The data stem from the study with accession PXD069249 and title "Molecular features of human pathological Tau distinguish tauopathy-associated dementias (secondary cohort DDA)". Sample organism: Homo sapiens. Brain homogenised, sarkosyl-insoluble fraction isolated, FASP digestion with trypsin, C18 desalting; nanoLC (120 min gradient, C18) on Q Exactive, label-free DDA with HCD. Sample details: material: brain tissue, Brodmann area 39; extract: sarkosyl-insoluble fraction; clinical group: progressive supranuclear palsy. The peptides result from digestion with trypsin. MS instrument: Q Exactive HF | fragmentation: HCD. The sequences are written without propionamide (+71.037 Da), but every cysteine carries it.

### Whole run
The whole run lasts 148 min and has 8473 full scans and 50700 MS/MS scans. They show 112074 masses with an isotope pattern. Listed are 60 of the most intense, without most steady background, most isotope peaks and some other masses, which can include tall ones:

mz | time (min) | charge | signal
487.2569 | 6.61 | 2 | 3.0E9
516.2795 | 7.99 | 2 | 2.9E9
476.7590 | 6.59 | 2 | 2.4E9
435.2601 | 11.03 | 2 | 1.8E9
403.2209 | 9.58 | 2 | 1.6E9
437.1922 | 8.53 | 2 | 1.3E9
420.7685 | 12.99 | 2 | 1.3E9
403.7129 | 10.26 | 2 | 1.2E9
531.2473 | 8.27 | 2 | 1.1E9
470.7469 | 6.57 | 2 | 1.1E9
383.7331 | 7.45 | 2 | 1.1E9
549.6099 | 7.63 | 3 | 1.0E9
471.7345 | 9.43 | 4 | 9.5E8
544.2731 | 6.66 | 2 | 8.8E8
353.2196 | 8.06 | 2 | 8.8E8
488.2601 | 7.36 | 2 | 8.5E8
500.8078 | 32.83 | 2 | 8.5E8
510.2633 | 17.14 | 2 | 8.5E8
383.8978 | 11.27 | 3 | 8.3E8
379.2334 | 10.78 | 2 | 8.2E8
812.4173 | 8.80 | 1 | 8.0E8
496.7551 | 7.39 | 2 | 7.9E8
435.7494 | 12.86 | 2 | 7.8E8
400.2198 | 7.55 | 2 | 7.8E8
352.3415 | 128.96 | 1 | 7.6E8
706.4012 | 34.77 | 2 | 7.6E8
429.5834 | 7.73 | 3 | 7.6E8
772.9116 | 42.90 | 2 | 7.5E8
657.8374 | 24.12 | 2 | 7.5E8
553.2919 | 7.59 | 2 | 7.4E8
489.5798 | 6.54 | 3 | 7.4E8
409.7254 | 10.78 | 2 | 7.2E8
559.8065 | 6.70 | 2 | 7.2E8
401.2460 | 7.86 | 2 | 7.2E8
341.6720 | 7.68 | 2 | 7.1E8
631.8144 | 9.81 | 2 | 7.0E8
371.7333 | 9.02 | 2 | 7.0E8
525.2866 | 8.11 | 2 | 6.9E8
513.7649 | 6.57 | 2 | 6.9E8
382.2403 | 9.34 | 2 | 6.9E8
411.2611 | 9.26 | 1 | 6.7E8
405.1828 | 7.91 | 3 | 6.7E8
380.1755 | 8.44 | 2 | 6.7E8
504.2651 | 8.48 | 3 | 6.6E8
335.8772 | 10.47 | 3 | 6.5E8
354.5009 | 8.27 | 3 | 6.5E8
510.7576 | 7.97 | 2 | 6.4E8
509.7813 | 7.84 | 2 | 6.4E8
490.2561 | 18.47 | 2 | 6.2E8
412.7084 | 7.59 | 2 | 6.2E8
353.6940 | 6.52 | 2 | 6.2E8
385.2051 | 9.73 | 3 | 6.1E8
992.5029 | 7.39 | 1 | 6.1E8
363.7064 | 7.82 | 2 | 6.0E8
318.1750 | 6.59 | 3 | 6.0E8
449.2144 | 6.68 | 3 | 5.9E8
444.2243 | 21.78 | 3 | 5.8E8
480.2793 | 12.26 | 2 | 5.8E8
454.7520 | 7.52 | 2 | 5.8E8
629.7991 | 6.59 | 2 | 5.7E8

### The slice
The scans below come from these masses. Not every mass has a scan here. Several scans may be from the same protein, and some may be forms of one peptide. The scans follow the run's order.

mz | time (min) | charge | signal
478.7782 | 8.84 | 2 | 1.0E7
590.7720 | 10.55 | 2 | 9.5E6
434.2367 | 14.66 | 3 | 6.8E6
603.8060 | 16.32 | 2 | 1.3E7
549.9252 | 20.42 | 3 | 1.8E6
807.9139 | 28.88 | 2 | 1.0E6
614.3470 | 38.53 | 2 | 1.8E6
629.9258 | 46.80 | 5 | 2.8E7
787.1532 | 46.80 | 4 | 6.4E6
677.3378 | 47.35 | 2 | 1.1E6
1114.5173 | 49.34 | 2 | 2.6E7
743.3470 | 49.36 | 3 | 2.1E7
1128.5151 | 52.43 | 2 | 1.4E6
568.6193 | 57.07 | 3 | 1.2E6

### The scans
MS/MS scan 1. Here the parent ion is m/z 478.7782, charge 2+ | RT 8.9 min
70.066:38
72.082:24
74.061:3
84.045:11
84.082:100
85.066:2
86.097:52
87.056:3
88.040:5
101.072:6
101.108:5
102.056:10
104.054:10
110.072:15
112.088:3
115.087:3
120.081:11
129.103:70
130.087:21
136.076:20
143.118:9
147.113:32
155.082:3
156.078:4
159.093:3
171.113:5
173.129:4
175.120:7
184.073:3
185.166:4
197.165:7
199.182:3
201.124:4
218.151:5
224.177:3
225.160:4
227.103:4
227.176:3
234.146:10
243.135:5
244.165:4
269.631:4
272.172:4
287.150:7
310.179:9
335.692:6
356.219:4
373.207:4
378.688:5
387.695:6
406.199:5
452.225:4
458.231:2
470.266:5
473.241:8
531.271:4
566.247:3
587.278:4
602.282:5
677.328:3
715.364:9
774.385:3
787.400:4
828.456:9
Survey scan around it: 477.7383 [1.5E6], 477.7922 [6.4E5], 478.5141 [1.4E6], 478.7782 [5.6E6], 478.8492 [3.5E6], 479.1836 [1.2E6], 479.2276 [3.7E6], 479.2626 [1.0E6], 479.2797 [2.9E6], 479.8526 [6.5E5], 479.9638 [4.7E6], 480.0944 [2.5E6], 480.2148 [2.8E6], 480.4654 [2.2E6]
Shortlist:
1. KLIEYYK, high, 99%
Annotation:
- imm(E-H2O), 84.045
- imm(K-NH3), 84.082
- imm(L/I), 86.097
- a1, 101.108
- imm(E), 102.056
- y1-H2O, 129.103
- y1-NH3, 130.087
- imm(Y), 136.076
- y1, 147.113
- b2-H2O, 224.177
- b2-NH3, 225.160
- b4-NH3^2+, 234.146
- y2, 310.179
- internal LIE, 356.219
- internal IEY, 406.199
- prec-NH3^2+, 470.266
- y3, 473.241
- y4, 602.282
- y5, 715.364
- y6, 828.456

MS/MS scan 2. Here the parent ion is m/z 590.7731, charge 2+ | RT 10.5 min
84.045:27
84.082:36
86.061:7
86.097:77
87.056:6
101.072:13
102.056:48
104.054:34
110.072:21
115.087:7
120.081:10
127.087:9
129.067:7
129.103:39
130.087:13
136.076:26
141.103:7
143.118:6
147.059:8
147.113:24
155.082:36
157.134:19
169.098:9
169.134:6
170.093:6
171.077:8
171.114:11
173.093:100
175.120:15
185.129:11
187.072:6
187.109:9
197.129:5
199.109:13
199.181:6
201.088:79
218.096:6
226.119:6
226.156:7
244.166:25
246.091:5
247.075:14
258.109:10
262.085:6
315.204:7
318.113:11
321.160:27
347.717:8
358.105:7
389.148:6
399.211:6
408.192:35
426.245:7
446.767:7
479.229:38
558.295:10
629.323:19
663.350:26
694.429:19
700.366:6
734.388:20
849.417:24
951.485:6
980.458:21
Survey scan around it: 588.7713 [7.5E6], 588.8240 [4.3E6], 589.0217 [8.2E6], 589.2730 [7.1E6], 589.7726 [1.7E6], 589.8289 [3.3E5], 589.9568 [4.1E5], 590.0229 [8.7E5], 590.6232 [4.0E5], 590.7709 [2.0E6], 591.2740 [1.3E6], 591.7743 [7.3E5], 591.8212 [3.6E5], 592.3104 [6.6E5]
Shortlist:
1. AEMDAAIASCK, high, 99%
Annotation:
- imm(E-H2O), 84.045
- imm(K-NH3), 84.082
- imm(L/I), 86.097
- imm(E), 102.056
- imm(M), 104.054
- y1-H2O, 129.103
- y1-NH3, 130.087
- y1, 147.113
- internal AI-CO, 157.134
- a2, 173.093
- internal AI, 185.129
- internal DA, 187.072
- b2, 201.088
- internal MD, 247.075
- internal DAA, 258.109
- internal SC, 262.085
- internal MDA, 318.113
- y2, 321.160
- internal MDAA, 389.148
- y3, 408.192
- y4, 479.229
- y6, 663.350
- y7, 734.388
- y8, 849.417
- y9, 980.458

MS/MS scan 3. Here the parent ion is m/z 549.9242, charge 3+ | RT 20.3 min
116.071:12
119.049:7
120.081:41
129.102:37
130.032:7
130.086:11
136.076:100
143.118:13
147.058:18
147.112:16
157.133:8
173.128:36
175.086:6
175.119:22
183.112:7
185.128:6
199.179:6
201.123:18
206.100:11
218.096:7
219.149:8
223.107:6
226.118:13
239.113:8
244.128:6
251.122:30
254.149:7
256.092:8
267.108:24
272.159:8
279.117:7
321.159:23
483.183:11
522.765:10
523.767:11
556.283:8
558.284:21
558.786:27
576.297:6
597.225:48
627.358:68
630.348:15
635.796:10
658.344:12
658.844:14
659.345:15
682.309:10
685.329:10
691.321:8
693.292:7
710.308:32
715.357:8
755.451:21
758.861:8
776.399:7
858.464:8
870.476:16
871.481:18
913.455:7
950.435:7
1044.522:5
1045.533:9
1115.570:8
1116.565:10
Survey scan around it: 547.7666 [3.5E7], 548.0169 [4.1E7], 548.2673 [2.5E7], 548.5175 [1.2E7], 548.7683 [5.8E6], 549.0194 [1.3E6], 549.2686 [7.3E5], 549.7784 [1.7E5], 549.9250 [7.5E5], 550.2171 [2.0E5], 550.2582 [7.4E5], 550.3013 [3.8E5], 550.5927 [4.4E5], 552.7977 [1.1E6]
Shortlist:
1. MFVNNEHDLQVCK, high, 99%
Annotation:
- imm(F), 120.081
- y1-H2O, 129.102
- y1-NH3, 130.086
- y1, 147.112
- a2, 251.122
- b2, 279.117
- y2, 321.159
- y10^2+, 635.796
- y11^2+, 685.329
- y12^2+, 758.861
- y6, 776.399
- y7, 913.455

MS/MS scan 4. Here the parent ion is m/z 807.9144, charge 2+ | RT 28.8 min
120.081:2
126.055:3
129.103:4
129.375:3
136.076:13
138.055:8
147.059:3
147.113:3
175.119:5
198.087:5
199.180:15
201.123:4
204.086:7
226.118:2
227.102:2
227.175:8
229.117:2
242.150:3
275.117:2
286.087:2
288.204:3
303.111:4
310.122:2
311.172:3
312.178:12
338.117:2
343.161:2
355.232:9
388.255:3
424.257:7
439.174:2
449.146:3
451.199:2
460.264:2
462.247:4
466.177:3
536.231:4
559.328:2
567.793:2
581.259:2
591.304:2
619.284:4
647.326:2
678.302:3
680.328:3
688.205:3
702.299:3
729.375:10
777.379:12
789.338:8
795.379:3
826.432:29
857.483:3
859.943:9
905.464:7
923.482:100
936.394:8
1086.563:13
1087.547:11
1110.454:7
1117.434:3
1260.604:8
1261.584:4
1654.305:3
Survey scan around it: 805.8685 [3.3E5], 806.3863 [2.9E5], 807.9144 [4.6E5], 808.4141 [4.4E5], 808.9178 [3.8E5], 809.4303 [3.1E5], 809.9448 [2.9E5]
Shortlist:
1. LLQCYPPPEDAAVK, high, 99%
Annotation:
- y1-H2O, 129.103
- imm(Y), 136.076
- y1, 147.113
- a2, 199.180
- internal PE, 227.102
- b2, 227.175
- internal LQ, 242.150
- internal QC-CO, 275.117
- internal QC, 303.111
- internal CY-CO, 310.122
- internal CY, 338.117
- b3, 355.232
- y4, 388.255
- y9^2+, 462.247
- internal QCY, 466.177
- internal PPEDAA, 581.259
- y7, 729.375
- y8, 826.432
- y9-H2O, 905.464
- y9, 923.482
- y10, 1086.563
- y11, 1260.604

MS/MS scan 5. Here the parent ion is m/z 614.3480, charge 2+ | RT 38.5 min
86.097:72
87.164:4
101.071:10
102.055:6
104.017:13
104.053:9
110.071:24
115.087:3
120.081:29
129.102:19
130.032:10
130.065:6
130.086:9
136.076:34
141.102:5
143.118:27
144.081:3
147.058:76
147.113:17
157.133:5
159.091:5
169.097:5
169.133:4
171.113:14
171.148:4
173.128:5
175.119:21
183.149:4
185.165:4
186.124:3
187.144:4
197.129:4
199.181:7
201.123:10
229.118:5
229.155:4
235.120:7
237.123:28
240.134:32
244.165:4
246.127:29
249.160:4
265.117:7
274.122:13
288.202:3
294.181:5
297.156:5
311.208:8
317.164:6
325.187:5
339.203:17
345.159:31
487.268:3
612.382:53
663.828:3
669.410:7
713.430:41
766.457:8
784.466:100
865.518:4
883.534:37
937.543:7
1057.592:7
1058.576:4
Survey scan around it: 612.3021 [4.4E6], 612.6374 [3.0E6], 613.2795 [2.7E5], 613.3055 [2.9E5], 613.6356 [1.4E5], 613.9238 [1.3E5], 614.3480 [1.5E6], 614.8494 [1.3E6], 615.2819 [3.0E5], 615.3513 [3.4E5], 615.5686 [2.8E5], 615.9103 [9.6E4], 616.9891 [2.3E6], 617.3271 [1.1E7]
Shortlist:
1. GLCVATPVQLR, high, 99%
Annotation:
- imm(L/I), 86.097
- imm(Q), 101.071
- a2, 143.118
- internal PV-CO, 169.133
- b2, 171.113
- y1, 175.119
- internal PV, 197.129
- internal CV-CO, 246.127
- internal CV, 274.122
- y2, 288.202
- a3, 317.164
- internal PVQ, 325.187
- b3, 345.159
- y5, 612.382
- y6, 713.430
- y7-H2O, 766.457
- y7, 784.466
- y8-H2O, 865.518
- y8, 883.534

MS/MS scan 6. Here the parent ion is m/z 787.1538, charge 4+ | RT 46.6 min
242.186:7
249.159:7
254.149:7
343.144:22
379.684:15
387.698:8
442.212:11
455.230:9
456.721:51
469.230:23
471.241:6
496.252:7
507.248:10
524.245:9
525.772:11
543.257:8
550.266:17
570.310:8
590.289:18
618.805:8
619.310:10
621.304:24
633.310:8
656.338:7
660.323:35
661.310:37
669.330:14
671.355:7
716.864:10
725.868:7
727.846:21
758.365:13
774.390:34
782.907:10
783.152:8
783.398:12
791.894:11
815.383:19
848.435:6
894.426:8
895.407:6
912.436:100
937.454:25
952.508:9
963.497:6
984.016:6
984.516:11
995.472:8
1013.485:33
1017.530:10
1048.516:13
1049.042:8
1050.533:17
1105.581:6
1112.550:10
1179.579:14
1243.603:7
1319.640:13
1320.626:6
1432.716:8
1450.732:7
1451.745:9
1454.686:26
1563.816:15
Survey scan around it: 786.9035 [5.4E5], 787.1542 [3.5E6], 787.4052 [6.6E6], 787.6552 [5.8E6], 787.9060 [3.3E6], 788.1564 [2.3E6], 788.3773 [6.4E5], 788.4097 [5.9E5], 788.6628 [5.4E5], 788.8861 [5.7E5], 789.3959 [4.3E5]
Shortlist:
1. ALSDHHIYLEGTLLKPNMVTPGHACTQK, high, 99%
Annotation:
- internal LK, 242.186
- b3-H2O, 254.149
- internal PNM, 343.144
- y6^2+, 379.684
- b7^2+, 387.698
- internal PNMV, 442.212
- y8^2+, 456.721
- b8^2+, 469.230
- internal KPNM, 471.241
- a5, 496.252
- y9^2+, 507.248
- b5, 524.245
- b9^2+, 525.772
- internal PNMVT, 543.257
- y4, 550.266
- b10^2+, 590.289
- b11^2+, 618.805
- b11^2+ iso1, 619.310
- y5, 621.304
- a6, 633.310
- y18^3+, 656.338
- b12-H2O^2+, 660.323
- b6, 661.310
- b12^2+, 669.330
- b13-H2O^2+, 716.864
- b13^2+, 725.868
- y13^2+, 727.846
- y6, 758.365
- b7, 774.390
- y14^2+, 791.894
- y7, 815.383
- y15^2+, 848.435
- y8-H2O, 894.426
- y8-NH3, 895.407
- y8, 912.436
- b8, 937.454
- y18^2+, 984.016
- y18^2+ iso1, 984.516
- y9-H2O, 995.472
- y9, 1013.485
- b18^2+, 1017.530
- b9, 1050.533
- y10, 1112.550
- b10, 1179.579
- y11, 1243.603
- b12-H2O, 1319.640
- b13-H2O, 1432.716
- b13, 1450.732
- b13 iso1, 1451.745
- y13, 1454.686
- b14, 1563.816

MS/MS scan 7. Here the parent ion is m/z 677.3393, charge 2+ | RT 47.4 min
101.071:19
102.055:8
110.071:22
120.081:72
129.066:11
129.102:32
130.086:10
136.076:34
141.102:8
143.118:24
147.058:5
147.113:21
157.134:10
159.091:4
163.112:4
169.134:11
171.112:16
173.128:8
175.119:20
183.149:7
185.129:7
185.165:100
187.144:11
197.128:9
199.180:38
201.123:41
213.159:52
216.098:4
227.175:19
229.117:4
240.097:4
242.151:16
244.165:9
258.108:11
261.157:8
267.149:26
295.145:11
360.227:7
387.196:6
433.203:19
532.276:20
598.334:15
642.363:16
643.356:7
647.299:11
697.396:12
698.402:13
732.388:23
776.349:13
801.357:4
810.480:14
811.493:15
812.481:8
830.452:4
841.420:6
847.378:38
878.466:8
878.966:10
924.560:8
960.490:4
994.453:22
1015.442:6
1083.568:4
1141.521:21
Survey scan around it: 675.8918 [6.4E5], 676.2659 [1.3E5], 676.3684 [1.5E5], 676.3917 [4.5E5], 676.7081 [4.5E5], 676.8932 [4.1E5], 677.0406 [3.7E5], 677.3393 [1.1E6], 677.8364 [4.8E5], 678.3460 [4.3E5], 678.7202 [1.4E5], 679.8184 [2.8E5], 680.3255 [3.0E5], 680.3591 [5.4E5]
Shortlist:
1. LVFFAEDVGS[+27.9949]NK, fairly high, 90%
Annotation:
- imm(E), 102.055
- imm(F), 120.081
- y1-H2O, 129.102
- y1-NH3, 130.086
- y1, 147.113
- a2, 185.165
- b2, 213.159
- y2, 261.157
- b3, 360.227
- y4, 433.203
- y5, 532.276
- y6, 647.299
- y7, 776.349
- y8, 847.378
- b9-H2O, 960.490
- y9, 994.453
- y10, 1141.521

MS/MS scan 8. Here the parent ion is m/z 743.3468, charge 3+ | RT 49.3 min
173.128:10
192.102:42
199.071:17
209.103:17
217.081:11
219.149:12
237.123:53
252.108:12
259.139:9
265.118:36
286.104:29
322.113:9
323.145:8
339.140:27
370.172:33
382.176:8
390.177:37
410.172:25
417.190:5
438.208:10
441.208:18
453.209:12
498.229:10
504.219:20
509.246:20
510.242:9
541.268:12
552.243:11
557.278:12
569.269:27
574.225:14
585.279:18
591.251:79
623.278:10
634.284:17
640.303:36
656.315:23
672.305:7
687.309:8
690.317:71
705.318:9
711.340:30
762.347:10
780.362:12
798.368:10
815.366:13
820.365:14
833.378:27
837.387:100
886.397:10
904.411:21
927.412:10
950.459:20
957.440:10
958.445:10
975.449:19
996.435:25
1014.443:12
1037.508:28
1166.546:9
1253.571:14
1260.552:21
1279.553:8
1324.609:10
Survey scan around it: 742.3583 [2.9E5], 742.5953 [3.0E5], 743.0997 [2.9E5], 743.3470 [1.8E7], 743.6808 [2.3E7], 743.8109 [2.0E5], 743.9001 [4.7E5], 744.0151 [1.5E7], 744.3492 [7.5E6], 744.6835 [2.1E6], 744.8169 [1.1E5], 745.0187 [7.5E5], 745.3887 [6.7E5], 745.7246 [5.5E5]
Shortlist:
1. YTPSGQAGAAASESLFVSNHAY, high, 99%
Annotation:
- internal SE-H2O, 199.071
- internal HA, 209.103
- internal SE, 217.081
- a2, 237.123
- internal NH, 252.108
- b2, 265.118
- internal NHA, 323.145
- internal SNH, 339.140
- internal PSGQ, 370.172
- y3, 390.177
- internal VSNH, 438.208
- internal PSGQA, 441.208
- internal PSGQAG, 498.229
- y4, 504.219
- y9-H2O^2+, 510.242
- y5-NH3, 574.225
- y5, 591.251
- b6, 634.284
- y6-H2O, 672.305
- b7-H2O, 687.309
- y6, 690.317
- b7, 705.318
- b8, 762.347
- b9-H2O, 815.366
- y7-NH3, 820.365
- b9, 833.378
- y7, 837.387
- b10-H2O, 886.397
- b10, 904.411
- y8, 950.459
- b11-H2O, 957.440
- b11-H2O iso1, 958.445
- b11, 975.449
- y9, 1037.508
- y10, 1166.546
- y11, 1253.571
- b14-H2O, 1260.552
- y12, 1324.609

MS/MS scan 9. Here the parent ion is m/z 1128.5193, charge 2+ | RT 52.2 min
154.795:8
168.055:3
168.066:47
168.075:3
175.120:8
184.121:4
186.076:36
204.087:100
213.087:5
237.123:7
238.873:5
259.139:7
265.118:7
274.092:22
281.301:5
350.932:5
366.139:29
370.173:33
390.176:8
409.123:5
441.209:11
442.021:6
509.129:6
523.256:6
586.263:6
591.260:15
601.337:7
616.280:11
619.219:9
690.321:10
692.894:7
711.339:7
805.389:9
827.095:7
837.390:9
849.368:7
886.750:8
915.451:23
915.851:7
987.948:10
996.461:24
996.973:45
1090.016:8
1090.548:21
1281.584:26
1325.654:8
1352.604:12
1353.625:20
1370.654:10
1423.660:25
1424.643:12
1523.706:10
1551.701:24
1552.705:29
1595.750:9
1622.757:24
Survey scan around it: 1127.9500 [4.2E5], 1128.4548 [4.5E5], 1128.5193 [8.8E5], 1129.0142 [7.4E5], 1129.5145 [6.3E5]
Shortlist:
1. YTPSGQAGAAASES[+27.9949]LFVSNHAY, very low, 20%
2. YTPSGQAGAAAS[+27.9949]ESLFVSNHAY, very low, 20%
These differ only in where the modification sits.
Annotation under the best match:
- a2, 237.123
- b2, 265.118
- internal PSGQ, 370.173
- y3, 390.176
- internal PSGQA, 441.209
- y5, 591.260
- b6-H2O, 616.280
- y6, 690.321
- y7, 837.390
- y20-NH3^2+, 987.948
- y20^2+, 996.461
- y11, 1281.584
- y12, 1352.604
- y13, 1423.660
- y15, 1551.701
- y15 iso1, 1552.705
- y16, 1622.757

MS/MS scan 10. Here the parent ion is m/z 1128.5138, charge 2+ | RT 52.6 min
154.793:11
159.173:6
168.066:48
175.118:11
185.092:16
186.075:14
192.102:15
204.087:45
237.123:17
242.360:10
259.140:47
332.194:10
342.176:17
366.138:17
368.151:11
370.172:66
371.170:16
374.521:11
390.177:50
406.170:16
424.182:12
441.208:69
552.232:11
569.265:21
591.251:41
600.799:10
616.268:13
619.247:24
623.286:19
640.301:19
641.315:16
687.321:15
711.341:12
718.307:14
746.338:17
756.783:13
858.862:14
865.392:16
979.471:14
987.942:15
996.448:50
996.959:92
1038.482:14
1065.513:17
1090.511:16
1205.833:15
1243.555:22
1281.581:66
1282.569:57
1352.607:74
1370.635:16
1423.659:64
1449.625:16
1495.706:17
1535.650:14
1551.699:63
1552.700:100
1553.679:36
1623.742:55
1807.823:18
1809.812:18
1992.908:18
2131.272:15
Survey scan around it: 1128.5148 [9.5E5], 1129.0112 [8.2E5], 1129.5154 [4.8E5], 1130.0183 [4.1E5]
Against scan 8, this peptide measures about 27.99 Da heavier. The peaks in common include scan 8's y3. Shifted by that mass: scan 8's y5 to 619.247, y6 to 718.307, y7 to 865.392, y9 to 1065.513, y11 to 1281.581.
Shortlist:
1. YTPSGQAGAAASESLFVS[+27.9949]NHAY, medium, 80%
Annotation:
- a2, 237.123
- internal PSGQ, 370.172
- y3, 390.177
- internal PSGQA, 441.208
- b6-H2O, 616.268
- y5, 619.247
- b7-H2O, 687.321
- y6, 718.307
- y7, 865.392
- y20-NH3^2+, 987.942
- y20^2+, 996.448
- y20^2+ iso1, 996.959
- y21-NH3^2+, 1038.482
- y9, 1065.513
- y11, 1281.581
- y12, 1352.607
- y13, 1423.659
- y15, 1551.699
- y15 iso1, 1552.700
- y18, 1807.823

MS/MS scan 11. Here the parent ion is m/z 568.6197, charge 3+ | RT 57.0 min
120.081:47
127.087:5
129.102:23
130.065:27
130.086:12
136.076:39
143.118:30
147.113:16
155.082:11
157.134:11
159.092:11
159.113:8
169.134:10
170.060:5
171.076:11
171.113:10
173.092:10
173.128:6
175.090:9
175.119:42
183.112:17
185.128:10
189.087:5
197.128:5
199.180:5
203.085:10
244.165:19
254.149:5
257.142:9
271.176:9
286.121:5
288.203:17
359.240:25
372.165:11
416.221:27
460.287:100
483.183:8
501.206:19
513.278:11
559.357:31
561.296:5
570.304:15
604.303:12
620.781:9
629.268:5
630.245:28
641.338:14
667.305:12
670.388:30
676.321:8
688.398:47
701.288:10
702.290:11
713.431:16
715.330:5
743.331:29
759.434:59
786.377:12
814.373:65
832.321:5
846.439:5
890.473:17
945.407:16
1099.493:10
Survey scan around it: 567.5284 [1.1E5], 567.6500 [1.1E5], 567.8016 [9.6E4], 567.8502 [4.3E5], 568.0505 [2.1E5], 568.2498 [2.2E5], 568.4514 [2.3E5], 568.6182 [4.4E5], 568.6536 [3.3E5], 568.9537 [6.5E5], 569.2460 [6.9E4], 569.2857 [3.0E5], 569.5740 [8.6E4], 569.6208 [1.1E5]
Shortlist:
1. FSHEEIAMAT[+27.9949]VTALR, fairly high, 90%
Annotation:
- imm(F), 120.081
- internal TA-H2O, 155.082
- internal IA-CO, 157.134
- internal TA, 173.092
- internal AM-CO, 175.090
- y1, 175.119
- internal IA, 185.128
- internal AM, 203.085
- y2-NH3, 271.176
- y2, 288.203
- y3, 359.240
- b3, 372.165
- y4, 460.287
- internal SHEE, 483.183
- b4, 501.206
- y5, 559.357
- b5, 630.245
- y6-H2O, 670.388
- y6, 688.398
- b6, 743.331
- y7, 759.434
- a7, 786.377
- b7, 814.373
- y8, 890.473
- b8, 945.407

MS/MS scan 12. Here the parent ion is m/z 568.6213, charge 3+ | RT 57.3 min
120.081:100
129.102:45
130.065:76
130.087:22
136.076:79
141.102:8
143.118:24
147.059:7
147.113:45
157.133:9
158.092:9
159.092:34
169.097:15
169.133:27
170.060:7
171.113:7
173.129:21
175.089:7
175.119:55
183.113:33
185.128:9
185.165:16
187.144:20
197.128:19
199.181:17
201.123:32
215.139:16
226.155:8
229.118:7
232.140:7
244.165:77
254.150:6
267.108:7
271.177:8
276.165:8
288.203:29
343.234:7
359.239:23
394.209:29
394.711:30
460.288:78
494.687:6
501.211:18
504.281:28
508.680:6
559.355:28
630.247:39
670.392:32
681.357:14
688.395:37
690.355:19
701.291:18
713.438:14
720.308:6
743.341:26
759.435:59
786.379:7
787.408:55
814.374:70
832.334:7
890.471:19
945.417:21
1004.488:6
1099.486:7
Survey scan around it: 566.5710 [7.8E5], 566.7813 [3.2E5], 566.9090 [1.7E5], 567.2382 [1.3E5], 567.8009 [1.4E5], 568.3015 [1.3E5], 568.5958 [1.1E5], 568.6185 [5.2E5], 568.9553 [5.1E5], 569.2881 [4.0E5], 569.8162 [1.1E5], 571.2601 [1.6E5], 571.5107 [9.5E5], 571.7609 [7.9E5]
The same precursor as scan 11 and at about the same time. Shared peaks include scan 11's y1, y2, y3, y4, y5, y6, y7 and y8.
Shortlist:
1. FSHEEIAMAT[+27.9949]VTALR, fairly high, 90%
Annotation:
- imm(F), 120.081
- internal IA-CO, 157.133
- y1-NH3, 158.092
- internal VT-CO, 173.129
- y1, 175.119
- internal VT-H2O, 183.113
- internal IA, 185.128
- internal VT, 201.123
- internal T[+27.9949]V, 229.118
- internal HE, 267.108
- y2-NH3, 271.177
- y2, 288.203
- y3, 359.239
- y4, 460.288
- b4, 501.211
- y5, 559.355
- b5, 630.247
- y6-H2O, 670.392
- y6, 688.395
- b6, 743.341
- y7, 759.435
- a7, 786.379
- b7, 814.374
- y8, 890.471
- b8, 945.417

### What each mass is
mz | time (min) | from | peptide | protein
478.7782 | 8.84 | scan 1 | KLIEYYK | GNPDA1
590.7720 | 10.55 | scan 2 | AEMDAAIASCK | ALDH6A1
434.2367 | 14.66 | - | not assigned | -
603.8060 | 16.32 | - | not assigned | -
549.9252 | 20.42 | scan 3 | MFVNNEHDLQVCK | AAK1
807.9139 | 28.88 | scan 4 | LLQCYPPPEDAAVK | AP2A1
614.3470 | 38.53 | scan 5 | GLCVATPVQLR | C4A (or a close relative)
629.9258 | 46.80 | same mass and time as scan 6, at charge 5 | ALSDHHIYLEGTLLKPNMVTPGHACTQK | ALDOA
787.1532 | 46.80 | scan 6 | ALSDHHIYLEGTLLKPNMVTPGHACTQK | ALDOA
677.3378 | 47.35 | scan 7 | LVFFAEDVGS[+27.9949]NK | APP
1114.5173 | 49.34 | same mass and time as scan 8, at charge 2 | YTPSGQAGAAASESLFVSNHAY | ALDOA
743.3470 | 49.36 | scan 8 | YTPSGQAGAAASESLFVSNHAY | ALDOA
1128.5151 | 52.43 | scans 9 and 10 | YTPSGQAGAAASESLFVS[+27.9949]NHAY (uncertain) | ALDOA, if the peptide is right
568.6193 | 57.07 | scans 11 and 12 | FSHEEIAMAT[+27.9949]VTALR | ALDOA

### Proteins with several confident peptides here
- Scans 6, 8, 11 and 12: 3 peptides of Fructose-bisphosphate aldolase A (ALDOA, P04075). These scans cover residues 216-258 and 343-364 of its 364 residues. Scans 9 and 10 may belong here too.